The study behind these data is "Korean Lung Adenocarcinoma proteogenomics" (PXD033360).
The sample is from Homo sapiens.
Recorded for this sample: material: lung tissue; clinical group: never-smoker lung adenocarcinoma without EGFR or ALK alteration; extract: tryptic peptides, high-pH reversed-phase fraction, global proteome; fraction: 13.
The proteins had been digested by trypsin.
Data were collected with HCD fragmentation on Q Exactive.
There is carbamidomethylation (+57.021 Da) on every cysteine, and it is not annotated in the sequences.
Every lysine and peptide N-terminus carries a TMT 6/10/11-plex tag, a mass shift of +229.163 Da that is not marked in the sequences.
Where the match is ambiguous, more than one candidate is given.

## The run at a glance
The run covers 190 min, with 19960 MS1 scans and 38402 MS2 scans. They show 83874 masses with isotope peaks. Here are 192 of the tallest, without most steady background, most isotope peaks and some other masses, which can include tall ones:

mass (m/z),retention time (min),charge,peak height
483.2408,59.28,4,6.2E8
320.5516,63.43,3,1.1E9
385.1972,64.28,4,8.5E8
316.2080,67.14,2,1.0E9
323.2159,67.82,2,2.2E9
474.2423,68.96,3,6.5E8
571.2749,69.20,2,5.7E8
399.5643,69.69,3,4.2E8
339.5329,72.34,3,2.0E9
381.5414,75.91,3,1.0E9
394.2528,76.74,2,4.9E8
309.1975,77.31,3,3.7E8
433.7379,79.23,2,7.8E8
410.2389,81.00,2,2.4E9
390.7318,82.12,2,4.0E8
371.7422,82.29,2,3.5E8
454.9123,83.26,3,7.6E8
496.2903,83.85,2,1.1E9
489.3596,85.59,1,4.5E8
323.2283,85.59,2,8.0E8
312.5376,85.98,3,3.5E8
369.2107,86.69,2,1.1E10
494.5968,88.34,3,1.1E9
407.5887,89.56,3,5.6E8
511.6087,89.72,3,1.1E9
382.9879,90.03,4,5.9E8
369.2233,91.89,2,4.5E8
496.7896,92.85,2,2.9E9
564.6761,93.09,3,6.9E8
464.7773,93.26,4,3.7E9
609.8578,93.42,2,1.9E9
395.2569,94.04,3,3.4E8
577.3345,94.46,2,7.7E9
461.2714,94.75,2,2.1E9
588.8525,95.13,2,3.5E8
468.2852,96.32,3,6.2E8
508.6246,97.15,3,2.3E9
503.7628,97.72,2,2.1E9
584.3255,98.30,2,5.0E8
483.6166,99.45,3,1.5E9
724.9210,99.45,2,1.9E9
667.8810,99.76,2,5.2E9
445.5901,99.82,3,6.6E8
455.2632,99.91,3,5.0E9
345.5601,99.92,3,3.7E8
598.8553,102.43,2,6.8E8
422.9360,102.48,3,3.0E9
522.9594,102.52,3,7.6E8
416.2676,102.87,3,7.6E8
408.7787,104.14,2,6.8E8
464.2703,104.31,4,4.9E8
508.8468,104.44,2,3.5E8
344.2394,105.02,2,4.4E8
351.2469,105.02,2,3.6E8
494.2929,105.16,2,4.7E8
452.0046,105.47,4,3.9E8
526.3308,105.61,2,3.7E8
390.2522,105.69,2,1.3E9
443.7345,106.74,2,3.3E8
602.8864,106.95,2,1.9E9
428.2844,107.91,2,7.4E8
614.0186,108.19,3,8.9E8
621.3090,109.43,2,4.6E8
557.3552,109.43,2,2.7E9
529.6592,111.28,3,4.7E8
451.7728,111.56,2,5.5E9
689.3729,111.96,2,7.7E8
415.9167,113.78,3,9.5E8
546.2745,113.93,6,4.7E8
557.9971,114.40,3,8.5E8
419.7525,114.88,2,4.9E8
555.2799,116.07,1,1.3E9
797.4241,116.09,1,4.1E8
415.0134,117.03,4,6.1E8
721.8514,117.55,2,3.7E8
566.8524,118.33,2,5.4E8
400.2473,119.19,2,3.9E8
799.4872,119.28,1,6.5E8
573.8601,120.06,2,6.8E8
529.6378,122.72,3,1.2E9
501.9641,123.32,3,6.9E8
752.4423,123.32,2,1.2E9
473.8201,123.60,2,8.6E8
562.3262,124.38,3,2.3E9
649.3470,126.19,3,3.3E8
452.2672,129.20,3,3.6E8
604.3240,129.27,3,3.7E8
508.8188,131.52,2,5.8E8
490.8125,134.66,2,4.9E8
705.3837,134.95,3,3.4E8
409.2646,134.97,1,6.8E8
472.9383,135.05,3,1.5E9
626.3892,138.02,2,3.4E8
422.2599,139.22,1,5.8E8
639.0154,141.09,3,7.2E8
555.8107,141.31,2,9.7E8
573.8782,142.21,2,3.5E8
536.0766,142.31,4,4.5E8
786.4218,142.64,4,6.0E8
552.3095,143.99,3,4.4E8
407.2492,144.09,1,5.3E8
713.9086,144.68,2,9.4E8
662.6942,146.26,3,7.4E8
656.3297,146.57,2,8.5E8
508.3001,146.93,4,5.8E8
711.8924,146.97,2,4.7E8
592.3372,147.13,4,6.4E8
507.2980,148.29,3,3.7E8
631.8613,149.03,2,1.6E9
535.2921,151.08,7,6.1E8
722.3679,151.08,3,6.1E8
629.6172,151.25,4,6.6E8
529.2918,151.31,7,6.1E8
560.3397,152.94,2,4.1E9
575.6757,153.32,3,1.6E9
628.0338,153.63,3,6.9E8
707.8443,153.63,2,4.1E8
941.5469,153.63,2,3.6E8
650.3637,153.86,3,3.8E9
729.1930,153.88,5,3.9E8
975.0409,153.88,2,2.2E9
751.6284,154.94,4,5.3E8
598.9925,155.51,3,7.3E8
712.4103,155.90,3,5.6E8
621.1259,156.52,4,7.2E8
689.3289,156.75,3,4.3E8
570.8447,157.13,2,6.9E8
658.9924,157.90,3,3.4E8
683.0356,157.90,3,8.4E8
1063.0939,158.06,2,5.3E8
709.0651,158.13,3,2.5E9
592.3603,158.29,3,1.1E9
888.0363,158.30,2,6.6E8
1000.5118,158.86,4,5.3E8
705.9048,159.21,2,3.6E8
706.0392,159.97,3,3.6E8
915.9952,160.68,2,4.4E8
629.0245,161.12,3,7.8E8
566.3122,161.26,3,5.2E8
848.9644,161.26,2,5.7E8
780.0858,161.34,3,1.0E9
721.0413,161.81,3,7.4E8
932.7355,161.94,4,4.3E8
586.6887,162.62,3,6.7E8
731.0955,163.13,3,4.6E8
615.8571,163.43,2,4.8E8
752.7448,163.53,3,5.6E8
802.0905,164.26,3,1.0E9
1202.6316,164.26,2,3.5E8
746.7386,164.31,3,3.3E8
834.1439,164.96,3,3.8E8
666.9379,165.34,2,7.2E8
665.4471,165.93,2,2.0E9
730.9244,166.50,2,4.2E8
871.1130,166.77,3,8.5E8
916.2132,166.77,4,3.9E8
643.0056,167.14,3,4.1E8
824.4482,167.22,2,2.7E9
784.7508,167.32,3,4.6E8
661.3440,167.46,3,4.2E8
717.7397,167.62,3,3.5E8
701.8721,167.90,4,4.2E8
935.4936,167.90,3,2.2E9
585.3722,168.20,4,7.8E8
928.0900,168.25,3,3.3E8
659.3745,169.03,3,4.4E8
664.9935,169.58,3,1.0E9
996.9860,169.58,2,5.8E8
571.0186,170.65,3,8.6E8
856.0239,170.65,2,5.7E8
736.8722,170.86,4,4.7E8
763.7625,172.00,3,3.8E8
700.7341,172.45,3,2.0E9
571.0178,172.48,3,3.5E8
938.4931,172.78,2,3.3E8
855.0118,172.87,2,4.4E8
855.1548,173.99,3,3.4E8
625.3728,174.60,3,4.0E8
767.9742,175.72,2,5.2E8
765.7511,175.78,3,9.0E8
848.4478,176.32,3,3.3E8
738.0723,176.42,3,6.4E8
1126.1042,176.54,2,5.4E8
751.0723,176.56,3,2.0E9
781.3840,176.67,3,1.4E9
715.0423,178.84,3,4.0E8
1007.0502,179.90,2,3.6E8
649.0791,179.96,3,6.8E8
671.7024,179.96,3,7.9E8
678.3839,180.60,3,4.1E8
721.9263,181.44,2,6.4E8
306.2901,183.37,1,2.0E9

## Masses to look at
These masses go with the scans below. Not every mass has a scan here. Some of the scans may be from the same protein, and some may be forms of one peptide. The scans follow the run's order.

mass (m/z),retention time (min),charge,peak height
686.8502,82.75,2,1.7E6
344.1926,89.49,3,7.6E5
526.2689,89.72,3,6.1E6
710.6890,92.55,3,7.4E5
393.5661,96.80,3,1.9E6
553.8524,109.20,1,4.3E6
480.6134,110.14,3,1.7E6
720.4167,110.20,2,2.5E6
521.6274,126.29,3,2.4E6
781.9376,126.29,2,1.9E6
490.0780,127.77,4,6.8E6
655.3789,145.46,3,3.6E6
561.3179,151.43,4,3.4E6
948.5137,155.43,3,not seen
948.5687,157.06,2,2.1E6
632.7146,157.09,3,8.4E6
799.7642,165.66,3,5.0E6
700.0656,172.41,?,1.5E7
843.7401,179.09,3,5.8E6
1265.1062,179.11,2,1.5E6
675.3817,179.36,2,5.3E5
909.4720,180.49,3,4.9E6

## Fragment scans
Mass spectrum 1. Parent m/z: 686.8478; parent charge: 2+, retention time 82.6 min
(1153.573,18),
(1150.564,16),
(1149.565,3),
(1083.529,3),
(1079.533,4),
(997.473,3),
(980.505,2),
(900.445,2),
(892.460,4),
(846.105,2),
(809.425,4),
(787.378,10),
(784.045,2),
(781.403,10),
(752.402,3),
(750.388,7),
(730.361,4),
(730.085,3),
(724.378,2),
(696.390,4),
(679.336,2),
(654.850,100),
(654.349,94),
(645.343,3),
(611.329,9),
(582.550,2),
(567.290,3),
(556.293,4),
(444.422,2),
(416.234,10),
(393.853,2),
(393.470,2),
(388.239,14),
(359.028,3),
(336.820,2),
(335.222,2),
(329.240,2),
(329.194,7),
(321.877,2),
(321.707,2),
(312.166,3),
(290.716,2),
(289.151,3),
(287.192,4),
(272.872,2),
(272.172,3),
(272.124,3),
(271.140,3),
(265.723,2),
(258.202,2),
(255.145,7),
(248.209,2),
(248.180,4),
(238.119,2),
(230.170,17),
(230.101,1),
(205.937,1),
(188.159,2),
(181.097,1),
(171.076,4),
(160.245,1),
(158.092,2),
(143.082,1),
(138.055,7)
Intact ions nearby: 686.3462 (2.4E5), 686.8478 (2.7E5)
Match: GEM[Oxidation]GPAGPTGPR isolated at M+1, probability 80%
Peak assignments: 272.172 (y2), 329.194 (y3), 752.402 (y8), 809.425 (y9), 287.192 (b1), 416.234 (b2), 158.092 (y1-NH3), 255.145 (y2-NH3), 312.166 (y3-NH3), 567.290 (y6-NH3), 892.460 (y10-CH4SO), 556.293 (b4-CH4SO), 724.378 (b6-CH4SO), 781.403 (b7-CH4SO), 388.239 (a2), 654.349 (prec-CH4SO(2+)), 230.170 (intact tag), 654.850 (prec-CH4SO(2+)+i)

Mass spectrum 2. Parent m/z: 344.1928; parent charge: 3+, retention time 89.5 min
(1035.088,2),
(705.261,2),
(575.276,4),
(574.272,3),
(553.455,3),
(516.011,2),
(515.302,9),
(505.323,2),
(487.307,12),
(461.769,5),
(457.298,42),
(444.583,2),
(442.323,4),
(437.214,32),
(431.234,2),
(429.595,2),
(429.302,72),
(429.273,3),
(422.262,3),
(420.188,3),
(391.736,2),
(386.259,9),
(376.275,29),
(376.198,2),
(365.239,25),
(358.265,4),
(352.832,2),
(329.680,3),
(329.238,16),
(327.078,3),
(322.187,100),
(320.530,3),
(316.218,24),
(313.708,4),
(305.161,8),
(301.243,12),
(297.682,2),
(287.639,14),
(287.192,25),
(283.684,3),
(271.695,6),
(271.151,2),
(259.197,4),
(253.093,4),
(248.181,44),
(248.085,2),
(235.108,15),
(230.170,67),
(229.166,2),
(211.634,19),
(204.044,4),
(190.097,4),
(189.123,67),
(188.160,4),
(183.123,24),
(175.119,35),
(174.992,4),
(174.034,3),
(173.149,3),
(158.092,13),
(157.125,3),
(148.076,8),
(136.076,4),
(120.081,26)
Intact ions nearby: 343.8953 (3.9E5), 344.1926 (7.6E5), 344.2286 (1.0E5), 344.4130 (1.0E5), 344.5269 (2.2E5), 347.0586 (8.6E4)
Match: GGLHDFR, probability 98%
Peak assignments: 175.119 (y1), 322.187 (y2), 437.214 (y3), 574.272 (y4), 287.639 (y4(2+)), 287.192 (b1), 457.298 (b3), 297.682 (b4(2+)), 158.092 (y1-NH3), 305.161 (y2-NH3), 420.188 (y3-NH3), 259.197 (a1), 316.218 (a2), 429.302 (a3), 253.093 (internal-HD), 120.081 (immonium F), 230.170 (intact tag)

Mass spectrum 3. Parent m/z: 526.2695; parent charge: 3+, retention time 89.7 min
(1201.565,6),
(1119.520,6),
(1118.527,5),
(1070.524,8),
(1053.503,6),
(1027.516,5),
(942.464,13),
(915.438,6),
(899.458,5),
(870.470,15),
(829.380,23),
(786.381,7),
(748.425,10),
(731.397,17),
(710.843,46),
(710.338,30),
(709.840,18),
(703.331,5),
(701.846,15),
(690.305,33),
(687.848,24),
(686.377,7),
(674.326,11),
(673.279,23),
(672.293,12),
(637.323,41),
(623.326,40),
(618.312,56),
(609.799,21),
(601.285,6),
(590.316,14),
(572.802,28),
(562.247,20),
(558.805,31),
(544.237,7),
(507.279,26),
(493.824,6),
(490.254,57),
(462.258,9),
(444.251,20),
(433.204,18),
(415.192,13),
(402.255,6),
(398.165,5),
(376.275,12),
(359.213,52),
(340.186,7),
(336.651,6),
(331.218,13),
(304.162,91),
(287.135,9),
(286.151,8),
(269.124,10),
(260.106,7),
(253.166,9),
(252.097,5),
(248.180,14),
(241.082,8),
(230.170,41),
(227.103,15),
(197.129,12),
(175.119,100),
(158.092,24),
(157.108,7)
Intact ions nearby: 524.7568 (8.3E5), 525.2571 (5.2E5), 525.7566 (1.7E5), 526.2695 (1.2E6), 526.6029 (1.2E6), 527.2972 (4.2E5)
Match: EMQLRQEEER, probability 99%
Peak assignments: 175.119 (y1), 304.162 (y2), 433.204 (y3), 562.247 (y4), 690.305 (y5), 609.799 (y9(2+)), 359.213 (b1), 490.254 (b2), 618.312 (b3), 731.397 (b4), 444.251 (b5(2+)), 572.802 (b7(2+)), 637.323 (b8(2+)), 701.846 (b9(2+)), 157.108 (y1-H2O), 158.092 (y1-NH3), 286.151 (y2-H2O), 287.135 (y2-NH3), 415.192 (y3-H2O), 544.237 (y4-H2O), 672.293 (y5-H2O), 673.279 (y5-NH3), 336.651 (y5-H2O(2+)), 829.380 (y6-NH3), 942.464 (y7-NH3), 1070.524 (y8-NH3), 1201.565 (y9-NH3), 601.285 (b3-NH3), 870.470 (b5-NH3), 331.218 (a1), 462.258 (a2), 590.316 (a3), 260.106 (internal-MQ), 230.170 (intact tag)

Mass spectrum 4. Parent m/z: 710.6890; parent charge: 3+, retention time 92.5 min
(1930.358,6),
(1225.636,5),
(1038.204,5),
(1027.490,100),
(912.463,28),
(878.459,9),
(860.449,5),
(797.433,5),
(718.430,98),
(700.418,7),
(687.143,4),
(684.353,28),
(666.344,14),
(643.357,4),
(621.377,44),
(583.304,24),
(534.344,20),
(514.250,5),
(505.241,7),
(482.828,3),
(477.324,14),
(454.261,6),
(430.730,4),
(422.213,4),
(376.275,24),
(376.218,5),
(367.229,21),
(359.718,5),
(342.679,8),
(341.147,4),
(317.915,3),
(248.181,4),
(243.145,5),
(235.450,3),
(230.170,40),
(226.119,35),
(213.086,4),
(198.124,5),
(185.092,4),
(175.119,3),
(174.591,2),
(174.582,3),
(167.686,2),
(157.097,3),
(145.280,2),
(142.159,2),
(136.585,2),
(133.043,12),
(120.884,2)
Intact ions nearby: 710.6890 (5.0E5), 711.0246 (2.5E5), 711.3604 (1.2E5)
Match: HSQ[Deamidated]TIDDPQCPSGTK, probability 99%
Peak assignments: 376.275 (y1), 477.324 (y2), 534.344 (y3), 621.377 (y4), 718.430 (y5), 359.718 (y5(2+)), 878.459 (y6), 367.229 (b1), 454.261 (b2), 583.304 (b3), 684.353 (b4), 342.679 (b4(2+)), 797.433 (b5), 912.463 (b6), 1027.490 (b7), 514.250 (b7(2+)), 700.418 (y5-H2O), 860.449 (y6-H2O), 430.730 (y6-H2O(2+)), 666.344 (b4-H2O), 505.241 (b7-H2O(2+)), 157.097 (internal-PS-CO), 185.092 (internal-PS), 198.124 (internal-PQ-CO), 213.086 (internal-DP), 226.119 (internal-PQ), 341.147 (internal-DPQ), 133.043 (immonium C(cam)), 230.170 (intact tag)

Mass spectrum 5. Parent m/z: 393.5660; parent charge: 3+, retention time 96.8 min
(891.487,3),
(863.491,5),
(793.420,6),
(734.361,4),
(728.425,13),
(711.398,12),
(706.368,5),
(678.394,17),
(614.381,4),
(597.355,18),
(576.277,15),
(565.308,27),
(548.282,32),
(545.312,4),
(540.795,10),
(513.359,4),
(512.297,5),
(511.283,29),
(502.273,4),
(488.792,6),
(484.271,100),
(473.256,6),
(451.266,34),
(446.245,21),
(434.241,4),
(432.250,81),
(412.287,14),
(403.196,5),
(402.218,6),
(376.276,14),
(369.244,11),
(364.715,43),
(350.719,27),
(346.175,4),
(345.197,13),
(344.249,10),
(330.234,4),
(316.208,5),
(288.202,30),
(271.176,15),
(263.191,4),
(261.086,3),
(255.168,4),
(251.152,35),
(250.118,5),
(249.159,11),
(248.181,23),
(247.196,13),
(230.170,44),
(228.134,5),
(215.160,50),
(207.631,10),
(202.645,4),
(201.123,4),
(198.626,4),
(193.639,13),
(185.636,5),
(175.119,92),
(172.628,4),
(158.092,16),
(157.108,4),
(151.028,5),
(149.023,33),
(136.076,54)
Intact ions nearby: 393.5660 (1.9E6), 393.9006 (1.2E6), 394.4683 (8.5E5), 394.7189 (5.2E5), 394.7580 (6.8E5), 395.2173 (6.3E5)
Match: RDLNYIR, probability 99%
Peak assignments: 175.119 (y1), 288.202 (y2), 451.266 (y3), 565.308 (y4), 678.394 (y5), 793.420 (y6), 193.639 (b1(2+)), 251.152 (b2(2+)), 614.381 (b3), 728.425 (b4), 364.715 (b4(2+)), 891.487 (b5), 446.245 (b5(2+)), 157.108 (y1-H2O), 158.092 (y1-NH3), 271.176 (y2-NH3), 434.241 (y3-NH3), 548.282 (y4-NH3), 484.271 (b2-NH3), 597.355 (b3-NH3), 711.398 (b4-NH3), 863.491 (a5), 228.134 (internal-LN), 136.076 (immonium Y), 230.170 (intact tag)

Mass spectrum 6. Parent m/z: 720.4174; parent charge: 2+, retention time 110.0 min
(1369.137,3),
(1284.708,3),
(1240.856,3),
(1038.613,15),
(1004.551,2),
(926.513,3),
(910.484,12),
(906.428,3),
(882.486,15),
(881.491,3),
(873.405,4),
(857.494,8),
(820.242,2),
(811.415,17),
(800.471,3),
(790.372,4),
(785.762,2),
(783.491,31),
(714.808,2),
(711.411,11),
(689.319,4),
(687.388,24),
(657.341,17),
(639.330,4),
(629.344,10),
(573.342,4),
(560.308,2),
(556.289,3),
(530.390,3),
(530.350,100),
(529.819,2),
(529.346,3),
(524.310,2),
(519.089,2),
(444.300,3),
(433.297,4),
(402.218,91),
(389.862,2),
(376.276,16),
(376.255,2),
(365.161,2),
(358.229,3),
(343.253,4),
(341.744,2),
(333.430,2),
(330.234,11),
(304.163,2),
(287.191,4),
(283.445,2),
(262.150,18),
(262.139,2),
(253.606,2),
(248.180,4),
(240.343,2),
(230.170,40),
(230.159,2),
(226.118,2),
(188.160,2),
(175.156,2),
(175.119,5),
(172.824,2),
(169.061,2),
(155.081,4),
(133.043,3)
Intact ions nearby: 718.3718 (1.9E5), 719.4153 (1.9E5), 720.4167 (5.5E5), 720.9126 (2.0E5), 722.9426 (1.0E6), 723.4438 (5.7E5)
Match: GDPGTPGVPGK, probability 99%
Peak assignments: 376.276 (y1), 433.297 (y2), 530.350 (y3), 783.491 (y6), 1038.613 (y9), 287.191 (b1), 402.218 (b2), 556.289 (b4), 657.341 (b5), 811.415 (b7), 910.484 (b8), 639.330 (b5-H2O), 629.344 (a5), 882.486 (a8), 711.411 (prec-H2O(2+)), 155.081 (internal-PG), 230.170 (intact tag)

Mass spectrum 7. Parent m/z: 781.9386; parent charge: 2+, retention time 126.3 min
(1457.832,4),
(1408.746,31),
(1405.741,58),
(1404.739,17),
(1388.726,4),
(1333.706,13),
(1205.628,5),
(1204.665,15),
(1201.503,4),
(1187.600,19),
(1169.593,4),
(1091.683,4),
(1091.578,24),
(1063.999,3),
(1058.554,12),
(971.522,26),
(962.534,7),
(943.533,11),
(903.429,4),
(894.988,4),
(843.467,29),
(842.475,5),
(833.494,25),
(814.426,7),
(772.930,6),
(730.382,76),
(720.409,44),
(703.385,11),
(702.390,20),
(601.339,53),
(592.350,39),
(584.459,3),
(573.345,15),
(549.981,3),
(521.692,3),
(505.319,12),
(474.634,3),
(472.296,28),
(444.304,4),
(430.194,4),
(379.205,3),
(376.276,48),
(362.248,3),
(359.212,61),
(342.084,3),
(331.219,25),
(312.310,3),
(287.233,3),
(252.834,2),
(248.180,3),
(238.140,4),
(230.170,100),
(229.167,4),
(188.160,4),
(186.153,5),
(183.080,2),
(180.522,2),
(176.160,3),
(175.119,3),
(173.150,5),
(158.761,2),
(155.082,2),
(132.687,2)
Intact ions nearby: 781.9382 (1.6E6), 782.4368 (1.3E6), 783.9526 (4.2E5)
Match: ELEEIQSEK, probability 99%
Peak assignments: 376.276 (y1), 505.319 (y2), 592.350 (y3), 720.409 (y4), 833.494 (y5), 962.534 (y6), 1091.578 (y7), 1204.665 (y8), 359.212 (b1), 472.296 (b2), 601.339 (b3), 730.382 (b4), 843.467 (b5), 971.522 (b6), 1058.554 (b7), 1187.600 (b8), 703.385 (y4-NH3), 1169.593 (b8-H2O), 331.219 (a1), 444.304 (a2), 573.345 (a3), 702.390 (a4), 943.533 (a6), 772.930 (prec-H2O(2+)), 230.170 (intact tag)

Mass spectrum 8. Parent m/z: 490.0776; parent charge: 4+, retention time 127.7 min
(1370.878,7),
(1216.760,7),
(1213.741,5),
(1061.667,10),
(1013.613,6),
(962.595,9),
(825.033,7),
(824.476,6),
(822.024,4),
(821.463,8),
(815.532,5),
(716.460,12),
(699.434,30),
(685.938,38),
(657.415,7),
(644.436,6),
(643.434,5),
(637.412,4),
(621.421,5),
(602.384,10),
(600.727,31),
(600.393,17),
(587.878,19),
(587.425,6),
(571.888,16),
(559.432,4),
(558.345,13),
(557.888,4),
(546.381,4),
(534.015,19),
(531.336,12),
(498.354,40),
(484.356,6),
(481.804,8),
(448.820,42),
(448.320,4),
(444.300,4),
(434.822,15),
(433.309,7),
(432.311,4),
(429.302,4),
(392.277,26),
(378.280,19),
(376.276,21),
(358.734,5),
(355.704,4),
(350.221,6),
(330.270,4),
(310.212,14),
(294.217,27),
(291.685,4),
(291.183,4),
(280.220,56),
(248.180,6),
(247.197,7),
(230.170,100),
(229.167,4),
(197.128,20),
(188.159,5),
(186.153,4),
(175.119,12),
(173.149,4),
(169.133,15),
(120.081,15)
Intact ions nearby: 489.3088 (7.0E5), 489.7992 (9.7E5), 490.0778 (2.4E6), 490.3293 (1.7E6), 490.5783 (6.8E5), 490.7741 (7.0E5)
Match: KPVIVFVPSRK, probability 99%
Peak assignments: 376.276 (y1), 716.460 (y4), 358.734 (y4(2+)), 815.532 (y5), 962.595 (y6), 481.804 (y6(2+)), 1061.667 (y7), 531.336 (y7(2+)), 587.878 (y8(2+)), 637.412 (y9(2+)), 1370.878 (y10), 685.938 (y10(2+)), 587.425 (b1), 294.217 (b1(2+)), 392.277 (b3(2+)), 448.820 (b4(2+)), 498.354 (b5(2+)), 571.888 (b6(2+)), 621.421 (b7(2+)), 602.384 (y3-NH3), 699.434 (y4-NH3), 350.221 (y4-NH3(2+)), 559.432 (a1), 169.133 (internal-PV-CO), 197.128 (internal-PV), 310.212 (internal-PVI), 120.081 (immonium F), 230.170 (intact tag)

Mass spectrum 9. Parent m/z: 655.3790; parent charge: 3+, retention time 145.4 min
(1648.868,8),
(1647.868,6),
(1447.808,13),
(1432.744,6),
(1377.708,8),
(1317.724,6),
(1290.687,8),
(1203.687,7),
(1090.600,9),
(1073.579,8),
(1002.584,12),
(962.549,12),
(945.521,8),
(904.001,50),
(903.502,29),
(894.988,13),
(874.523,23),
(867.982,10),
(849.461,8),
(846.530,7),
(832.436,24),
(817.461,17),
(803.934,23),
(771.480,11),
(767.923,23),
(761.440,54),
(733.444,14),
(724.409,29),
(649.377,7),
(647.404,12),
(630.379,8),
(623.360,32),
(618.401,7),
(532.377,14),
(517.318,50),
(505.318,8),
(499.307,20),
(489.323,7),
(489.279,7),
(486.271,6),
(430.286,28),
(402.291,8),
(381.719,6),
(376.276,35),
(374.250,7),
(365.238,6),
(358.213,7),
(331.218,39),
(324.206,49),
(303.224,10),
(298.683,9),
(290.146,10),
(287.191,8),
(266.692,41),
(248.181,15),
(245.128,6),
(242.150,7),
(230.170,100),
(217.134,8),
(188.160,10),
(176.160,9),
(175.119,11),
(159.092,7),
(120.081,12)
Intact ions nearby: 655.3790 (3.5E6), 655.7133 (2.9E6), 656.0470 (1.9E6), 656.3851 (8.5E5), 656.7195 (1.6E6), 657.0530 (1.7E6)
Match: TVSPFLQLSDDRK, probability 99%
Peak assignments: 376.276 (y1), 532.377 (y2), 266.692 (y2(2+)), 647.404 (y3), 324.206 (y3(2+)), 381.719 (y4(2+)), 849.461 (y5), 962.549 (y6), 1090.600 (y7), 1203.687 (y8), 1447.808 (y10), 724.409 (y10(2+)), 767.923 (y11(2+)), 817.461 (y12(2+)), 331.218 (b1), 430.286 (b2), 517.318 (b3), 761.440 (b5), 874.523 (b6), 1002.584 (b7), 1317.724 (b10), 1432.744 (b11), 630.379 (y3-NH3), 832.436 (y5-NH3), 945.521 (y6-NH3), 1073.579 (y7-NH3), 499.307 (b3-H2O), 303.224 (a1), 402.291 (a2), 489.323 (a3), 733.444 (a5), 846.530 (a6), 649.377 (prec-H2O(3+)), 217.134 (internal-PF-CO), 242.150 (internal-LQ), 245.128 (internal-PF), 358.213 (internal-PFL), 486.271 (internal-PFLQ), 120.081 (immonium F), 230.170 (intact tag)

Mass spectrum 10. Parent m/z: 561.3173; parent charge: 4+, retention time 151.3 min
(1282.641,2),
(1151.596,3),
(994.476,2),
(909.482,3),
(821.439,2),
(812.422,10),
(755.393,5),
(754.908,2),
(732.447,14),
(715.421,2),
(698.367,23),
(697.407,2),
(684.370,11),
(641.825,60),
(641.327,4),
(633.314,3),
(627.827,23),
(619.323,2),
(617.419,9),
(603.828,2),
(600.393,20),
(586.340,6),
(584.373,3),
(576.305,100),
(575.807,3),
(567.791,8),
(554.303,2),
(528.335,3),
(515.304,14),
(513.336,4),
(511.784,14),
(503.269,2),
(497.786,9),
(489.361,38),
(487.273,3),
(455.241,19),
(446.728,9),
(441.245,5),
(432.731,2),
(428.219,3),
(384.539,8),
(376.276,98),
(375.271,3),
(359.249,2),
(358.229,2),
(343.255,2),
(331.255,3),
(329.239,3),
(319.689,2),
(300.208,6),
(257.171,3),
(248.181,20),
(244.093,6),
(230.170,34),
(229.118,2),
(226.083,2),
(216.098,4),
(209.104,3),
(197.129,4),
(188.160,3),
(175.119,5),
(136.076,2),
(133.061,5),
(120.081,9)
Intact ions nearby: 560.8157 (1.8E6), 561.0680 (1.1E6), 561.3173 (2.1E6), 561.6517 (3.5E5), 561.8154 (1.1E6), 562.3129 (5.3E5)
Match: QEREHLEMLIDQLK isolated at M+2, probability 99%
Peak assignments: 376.276 (y1), 489.361 (y2), 617.419 (y3), 732.447 (y4), 358.229 (b1), 487.273 (b2), 909.482 (b5), 455.241 (b5(2+)), 511.784 (b6(2+)), 1151.596 (b7), 576.305 (b7(2+)), 384.539 (b7(3+)), 1282.641 (b8), 641.825 (b8(2+)), 428.219 (b8(3+)), 698.367 (b9(2+)), 754.908 (b10(2+)), 812.422 (b11(2+)), 359.249 (y1-NH3), 600.393 (y3-NH3), 715.421 (y4-NH3), 755.393 (b4-NH3), 446.728 (b5-NH3(2+)), 503.269 (b6-NH3(2+)), 567.791 (b7-NH3(2+)), 633.314 (b8-NH3(2+)), 216.098 (internal-DQ-CO), 229.118 (internal-ID), 244.093 (internal-DQ), 230.170 (intact tag)

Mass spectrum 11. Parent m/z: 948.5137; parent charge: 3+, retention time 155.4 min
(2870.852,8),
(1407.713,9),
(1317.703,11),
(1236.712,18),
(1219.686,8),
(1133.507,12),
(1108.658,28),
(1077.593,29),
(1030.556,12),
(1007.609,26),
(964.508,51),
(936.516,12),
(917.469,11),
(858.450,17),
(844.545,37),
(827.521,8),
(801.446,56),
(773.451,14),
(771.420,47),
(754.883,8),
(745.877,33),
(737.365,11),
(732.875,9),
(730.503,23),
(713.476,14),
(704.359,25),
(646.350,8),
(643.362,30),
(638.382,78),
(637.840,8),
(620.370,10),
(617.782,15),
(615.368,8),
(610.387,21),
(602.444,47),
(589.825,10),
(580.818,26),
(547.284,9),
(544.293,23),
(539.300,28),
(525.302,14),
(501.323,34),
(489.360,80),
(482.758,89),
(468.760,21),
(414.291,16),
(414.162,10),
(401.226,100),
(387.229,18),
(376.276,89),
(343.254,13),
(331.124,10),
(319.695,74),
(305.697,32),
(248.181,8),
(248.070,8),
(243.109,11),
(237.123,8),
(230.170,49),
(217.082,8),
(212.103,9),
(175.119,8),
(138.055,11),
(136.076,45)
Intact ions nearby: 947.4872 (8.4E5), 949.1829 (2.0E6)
Match: IASHYYITNDTVQTYNQLLK, probability 99%
Peak assignments: 376.276 (y1), 489.360 (y2), 602.444 (y3), 730.503 (y4), 844.545 (y5), 1007.609 (y6), 1108.658 (y7), 1236.712 (y8), 343.254 (b1), 414.291 (b2), 501.323 (b3), 638.382 (b4), 319.695 (b4(2+)), 801.446 (b5), 401.226 (b5(2+)), 964.508 (b6), 482.758 (b6(2+)), 1077.593 (b7), 539.300 (b7(2+)), 589.825 (b8(2+)), 1407.713 (b10), 704.359 (b10(2+)), 754.883 (b11(2+)), 713.476 (y4-NH3), 827.521 (y5-NH3), 1219.686 (y8-NH3), 620.370 (b4-H2O), 580.818 (b8-H2O(2+)), 637.840 (b9-H2O(2+)), 745.877 (b11-H2O(2+)), 610.387 (a4), 773.451 (a5), 936.516 (a6), 217.082 (internal-DT), 243.109 (internal-NQ), 331.124 (internal-TND), 136.076 (immonium Y), 230.170 (intact tag)

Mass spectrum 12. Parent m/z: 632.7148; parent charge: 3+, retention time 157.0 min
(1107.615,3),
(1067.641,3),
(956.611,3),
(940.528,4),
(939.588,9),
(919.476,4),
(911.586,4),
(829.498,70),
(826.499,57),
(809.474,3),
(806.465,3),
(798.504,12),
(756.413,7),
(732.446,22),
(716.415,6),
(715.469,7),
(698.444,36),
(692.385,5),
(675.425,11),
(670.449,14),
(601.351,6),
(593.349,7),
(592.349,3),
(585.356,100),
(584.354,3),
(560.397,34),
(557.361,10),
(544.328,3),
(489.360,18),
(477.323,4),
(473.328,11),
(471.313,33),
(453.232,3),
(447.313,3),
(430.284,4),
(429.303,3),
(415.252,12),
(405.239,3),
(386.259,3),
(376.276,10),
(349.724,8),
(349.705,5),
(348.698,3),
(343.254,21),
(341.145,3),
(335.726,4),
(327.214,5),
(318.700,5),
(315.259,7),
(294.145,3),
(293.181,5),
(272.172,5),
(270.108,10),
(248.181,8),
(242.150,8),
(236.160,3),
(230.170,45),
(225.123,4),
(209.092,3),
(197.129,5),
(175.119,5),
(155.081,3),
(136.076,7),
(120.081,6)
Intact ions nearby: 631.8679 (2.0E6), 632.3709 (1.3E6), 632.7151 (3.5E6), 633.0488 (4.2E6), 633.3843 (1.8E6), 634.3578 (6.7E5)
Match: LQNLQLQPGN[Deamidated]AKL, probability 99%
Peak assignments: 489.360 (y2), 560.397 (y3), 675.425 (y4), 732.446 (y5), 829.498 (y6), 415.252 (y6(2+)), 343.254 (b1), 471.313 (b2), 585.356 (b3), 698.444 (b4), 826.499 (b5), 939.588 (b6), 1067.641 (b7), 940.528 (y7-NH3), 809.474 (b5-NH3), 315.259 (a1), 557.361 (a3), 670.449 (a4), 798.504 (a5), 911.586 (a6), 155.081 (internal-PG), 242.150 (internal-LQ), 270.108 (internal-PGN[Deamidated]), 341.145 (internal-PGN[Deamidated]A), 429.303 (internal-AK), 544.328 (internal-N[Deamidated]AK), 601.351 (internal-GN[Deamidated]AK), 230.170 (intact tag)

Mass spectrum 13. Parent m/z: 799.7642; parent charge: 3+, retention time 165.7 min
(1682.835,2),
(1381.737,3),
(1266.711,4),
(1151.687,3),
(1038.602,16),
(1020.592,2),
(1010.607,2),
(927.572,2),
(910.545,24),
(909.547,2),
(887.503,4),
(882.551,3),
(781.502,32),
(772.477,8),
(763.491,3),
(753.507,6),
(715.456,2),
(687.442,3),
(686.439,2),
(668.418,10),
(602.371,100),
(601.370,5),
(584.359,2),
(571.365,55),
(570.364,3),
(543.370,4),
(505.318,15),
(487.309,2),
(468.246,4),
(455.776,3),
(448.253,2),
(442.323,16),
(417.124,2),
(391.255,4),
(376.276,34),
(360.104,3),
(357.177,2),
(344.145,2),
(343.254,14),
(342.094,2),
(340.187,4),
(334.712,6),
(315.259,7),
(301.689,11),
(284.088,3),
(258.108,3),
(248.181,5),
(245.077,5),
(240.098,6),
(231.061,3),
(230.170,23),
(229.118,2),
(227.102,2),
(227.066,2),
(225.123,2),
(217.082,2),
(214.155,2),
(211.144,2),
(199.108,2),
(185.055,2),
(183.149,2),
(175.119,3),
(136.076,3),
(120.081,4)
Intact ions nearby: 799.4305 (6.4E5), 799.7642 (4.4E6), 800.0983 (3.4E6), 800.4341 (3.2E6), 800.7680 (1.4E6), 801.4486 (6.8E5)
Match: IVEPLEQLDDEDGLPEK, probability 99%
Peak assignments: 376.276 (y1), 505.318 (y2), 602.371 (y3), 301.689 (y3(2+)), 715.456 (y4), 772.477 (y5), 887.503 (y6), 343.254 (b1), 442.323 (b2), 571.365 (b3), 668.418 (b4), 781.502 (b5), 910.545 (b6), 1038.602 (b7), 1151.687 (b8), 1266.711 (b9), 1381.737 (b10), 1682.835 (b13), 487.309 (y2-H2O), 584.359 (y3-H2O), 763.491 (b5-H2O), 1020.592 (b7-H2O), 315.259 (a1), 543.370 (a3), 753.507 (a5), 882.551 (a6), 1010.607 (a7), 183.149 (internal-PL-CO), 199.108 (internal-EP-CO), 211.144 (internal-PL), 217.082 (internal-DE-CO), 227.066 (internal-DE-H2O), 227.102 (internal-EP), 229.118 (internal-VE), 231.061 (internal-DD), 240.098 (internal-EQ-H2O), 245.077 (internal-DE), 258.108 (internal-EQ), 340.187 (internal-EPL), 342.094 (internal-DDE-H2O), 344.145 (internal-LDD), 357.177 (internal-QLD), 360.104 (internal-DDE), 417.124 (internal-DEDG), 468.246 (internal-PLEQ), 230.170 (intact tag)

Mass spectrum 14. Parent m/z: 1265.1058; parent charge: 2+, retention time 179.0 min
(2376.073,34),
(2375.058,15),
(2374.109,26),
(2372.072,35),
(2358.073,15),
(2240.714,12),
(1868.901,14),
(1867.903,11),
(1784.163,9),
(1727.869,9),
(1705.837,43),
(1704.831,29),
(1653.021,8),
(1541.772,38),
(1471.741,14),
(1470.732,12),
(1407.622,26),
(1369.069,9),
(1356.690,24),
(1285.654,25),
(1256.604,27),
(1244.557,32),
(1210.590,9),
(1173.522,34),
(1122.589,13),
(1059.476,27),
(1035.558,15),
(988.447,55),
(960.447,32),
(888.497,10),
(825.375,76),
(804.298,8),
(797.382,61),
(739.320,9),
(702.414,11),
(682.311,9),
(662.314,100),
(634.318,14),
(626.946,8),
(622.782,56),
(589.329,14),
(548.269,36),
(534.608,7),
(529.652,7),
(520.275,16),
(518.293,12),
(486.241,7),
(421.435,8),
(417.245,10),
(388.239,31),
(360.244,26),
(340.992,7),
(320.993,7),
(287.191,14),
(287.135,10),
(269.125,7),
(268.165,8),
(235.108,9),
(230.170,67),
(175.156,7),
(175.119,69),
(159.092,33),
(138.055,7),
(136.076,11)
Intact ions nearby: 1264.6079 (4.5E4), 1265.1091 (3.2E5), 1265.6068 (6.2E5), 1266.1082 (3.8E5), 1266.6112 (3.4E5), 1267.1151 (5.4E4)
Match: GTCNYYANAYSFWLATIER, probability 99%
Peak assignments: 175.119 (y1), 417.245 (y3), 518.293 (y4), 589.329 (y5), 702.414 (y6), 888.497 (y7), 1035.558 (y8), 1122.589 (y9), 1285.654 (y10), 1356.690 (y11), 1470.732 (y12), 1541.772 (y13), 1704.831 (y14), 1867.903 (y15), 287.191 (b1), 388.239 (b2), 548.269 (b3), 662.314 (b4), 825.375 (b5), 988.447 (b6), 1059.476 (b7), 1173.522 (b8), 1244.557 (b9), 1407.622 (b10), 287.135 (y2-NH3), 360.244 (a2), 520.275 (a3), 634.318 (a4), 797.382 (a5), 960.447 (a6), 1256.604 (prec-NH3(2+)), 235.108 (internal-YA), 136.076 (immonium Y), 159.092 (immonium W), 230.170 (intact tag), 1471.741 (y12+i), 1705.837 (y14+i), 1868.901 (y15+i)

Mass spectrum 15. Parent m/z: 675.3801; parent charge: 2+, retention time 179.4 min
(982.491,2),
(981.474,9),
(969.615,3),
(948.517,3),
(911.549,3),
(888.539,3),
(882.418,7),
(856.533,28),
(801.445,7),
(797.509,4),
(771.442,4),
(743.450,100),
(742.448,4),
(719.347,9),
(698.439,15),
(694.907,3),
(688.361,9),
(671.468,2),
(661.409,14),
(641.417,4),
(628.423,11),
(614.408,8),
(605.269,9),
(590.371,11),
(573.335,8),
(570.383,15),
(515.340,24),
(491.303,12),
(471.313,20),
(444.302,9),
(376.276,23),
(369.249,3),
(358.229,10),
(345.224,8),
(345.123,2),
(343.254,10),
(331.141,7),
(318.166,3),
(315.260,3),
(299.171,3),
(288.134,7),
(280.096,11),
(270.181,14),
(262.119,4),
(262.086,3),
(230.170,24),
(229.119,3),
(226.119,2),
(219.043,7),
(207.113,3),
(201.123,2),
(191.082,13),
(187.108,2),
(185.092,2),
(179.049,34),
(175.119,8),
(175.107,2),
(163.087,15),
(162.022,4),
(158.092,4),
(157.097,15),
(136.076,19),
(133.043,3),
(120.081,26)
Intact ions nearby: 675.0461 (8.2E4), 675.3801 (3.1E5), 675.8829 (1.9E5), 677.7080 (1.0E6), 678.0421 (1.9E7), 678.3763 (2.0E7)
Match: LTAIDILTTC, probability 99%
Peak assignments: 179.049 (y1), 280.096 (y2), 343.254 (b1), 444.302 (b2), 515.340 (b3), 628.423 (b4), 743.450 (b5), 856.533 (b6), 969.615 (b7), 262.086 (y2-H2O), 315.260 (a1), 133.043 (immonium C(cam)), 230.170 (intact tag)

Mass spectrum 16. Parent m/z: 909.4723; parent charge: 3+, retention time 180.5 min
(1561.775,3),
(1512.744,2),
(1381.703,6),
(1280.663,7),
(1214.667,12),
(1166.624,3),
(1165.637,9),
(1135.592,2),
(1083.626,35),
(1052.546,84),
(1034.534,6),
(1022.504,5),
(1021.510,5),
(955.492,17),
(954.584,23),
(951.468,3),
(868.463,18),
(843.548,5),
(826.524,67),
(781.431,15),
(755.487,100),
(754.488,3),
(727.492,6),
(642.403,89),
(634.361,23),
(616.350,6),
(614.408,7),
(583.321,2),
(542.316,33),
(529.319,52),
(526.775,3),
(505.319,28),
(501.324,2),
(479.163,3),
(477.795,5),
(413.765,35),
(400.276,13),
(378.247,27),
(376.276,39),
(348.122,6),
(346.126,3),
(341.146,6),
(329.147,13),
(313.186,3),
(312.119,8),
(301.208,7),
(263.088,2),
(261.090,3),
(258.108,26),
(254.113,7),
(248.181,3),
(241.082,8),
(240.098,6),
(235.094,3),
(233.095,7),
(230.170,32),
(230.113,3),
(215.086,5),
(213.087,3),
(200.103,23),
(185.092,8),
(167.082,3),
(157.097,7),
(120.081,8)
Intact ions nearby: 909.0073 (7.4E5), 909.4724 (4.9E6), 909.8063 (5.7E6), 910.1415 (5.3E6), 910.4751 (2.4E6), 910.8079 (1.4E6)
Match: AVEILAQEMMTDLPSSFEEK, probability 99%
Peak assignments: 376.276 (y1), 505.319 (y2), 634.361 (y3), 781.431 (y4), 868.463 (y5), 955.492 (y6), 1052.546 (y7), 526.775 (y7(2+)), 1165.637 (y8), 583.321 (y8(2+)), 1280.663 (y9), 1381.703 (y10), 1512.744 (y11), 301.208 (b1), 400.276 (b2), 529.319 (b3), 642.403 (b4), 755.487 (b5), 826.524 (b6), 954.584 (b7), 1083.626 (b8), 1214.667 (b9), 1561.775 (b12), 616.350 (y3-H2O), 1034.534 (y7-H2O), 501.324 (a3), 614.408 (a4), 727.492 (a5), 157.097 (internal-PS-CO), 167.082 (internal-PS-H2O), 185.092 (internal-PS), 200.103 (internal-AQ), 215.086 (internal-MT-H2O), 230.113 (internal-QE-CO), 233.095 (internal-MT), 235.094 (internal-MM-CO), 240.098 (internal-QE-H2O), 258.108 (internal-QE), 261.090 (internal-EM), 263.088 (internal-MM), 313.186 (internal-LAQ), 329.147 (internal-AQE), 348.122 (internal-MTD), 479.163 (internal-MMTD), 120.081 (immonium F), 230.170 (intact tag)

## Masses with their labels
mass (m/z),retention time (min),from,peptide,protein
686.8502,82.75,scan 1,GEM[Oxidation]GPAGPTGPR isolated at M+1 (uncertain),"COL4A1, if the peptide is right"
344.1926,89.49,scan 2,GGLHDFR,SFPQ
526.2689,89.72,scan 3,EMQLRQEEER,SFPQ
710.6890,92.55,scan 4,HSQ[Deamidated]TIDDPQCPSGTK,COL4A1
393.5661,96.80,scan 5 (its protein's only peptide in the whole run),RDLNYIR,MGAT3 (rests on one peptide)
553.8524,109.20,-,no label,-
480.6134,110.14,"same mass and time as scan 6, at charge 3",GDPGTPGVPGK,COL4A1
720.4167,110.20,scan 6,GDPGTPGVPGK,COL4A1
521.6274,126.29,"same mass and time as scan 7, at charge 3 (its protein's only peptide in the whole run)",ELEEIQSEK,GCC2 (rests on one peptide)
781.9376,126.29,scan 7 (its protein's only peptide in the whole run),ELEEIQSEK,GCC2 (rests on one peptide)
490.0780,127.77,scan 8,KPVIVFVPSRK,SNRNP200
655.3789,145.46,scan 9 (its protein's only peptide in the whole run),TVSPFLQLSDDRK,BSPRY (rests on one peptide)
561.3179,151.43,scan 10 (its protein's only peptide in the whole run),QEREHLEMLIDQLK isolated at M+2,GCC2 (rests on one peptide)
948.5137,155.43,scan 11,IASHYYITNDTVQTYNQLLK,SNRNP200
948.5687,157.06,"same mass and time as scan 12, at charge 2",LQNLQLQPGN[Deamidated]AKL,SCP2
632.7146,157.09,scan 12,LQNLQLQPGN[Deamidated]AKL,SCP2
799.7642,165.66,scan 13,IVEPLEQLDDEDGLPEK,SFPQ
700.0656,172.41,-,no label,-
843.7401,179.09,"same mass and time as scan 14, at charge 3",GTCNYYANAYSFWLATIER,COL4A1
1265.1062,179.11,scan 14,GTCNYYANAYSFWLATIER,COL4A1
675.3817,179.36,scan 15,LTAIDILTTC,SNRNP200
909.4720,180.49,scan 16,AVEILAQEMMTDLPSSFEEK,SCP2

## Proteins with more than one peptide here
- Scans 2, 3 and 13: 3 peptides of Splicing factor, proline- and glutamine-rich (SFPQ, P23246). These scans cover residues 26-32, 446-462 and 562-571 of its 707 residues.
- Scans 4, 6 and 14: 3 peptides of Collagen alpha-1(IV) chain (COL4A1, P02462). These scans cover residues 969-979, 1451-1465 and 1620-1638 of its 1669 residues. Scan 1 may belong here too.
- Scans 7 and 10: 2 peptides of GRIP and coiled-coil domain-containing protein 2 (GCC2, Q8IWJ2). These scans cover residues 846-854 and 1349-1362 of its 1684 residues.
- Scans 8, 11 and 15: 3 peptides of U5 small nuclear ribonucleoprotein 200 kDa helicase (SNRNP200, O75643). These scans cover residues 987-1006, 1557-1567 and 1571-1580 of its 2136 residues.
- Scans 12 and 16: 2 peptides of Sterol carrier protein 2 (SCP2, P22307). These scans cover residues 251-270 and 535-547 of its 547 residues.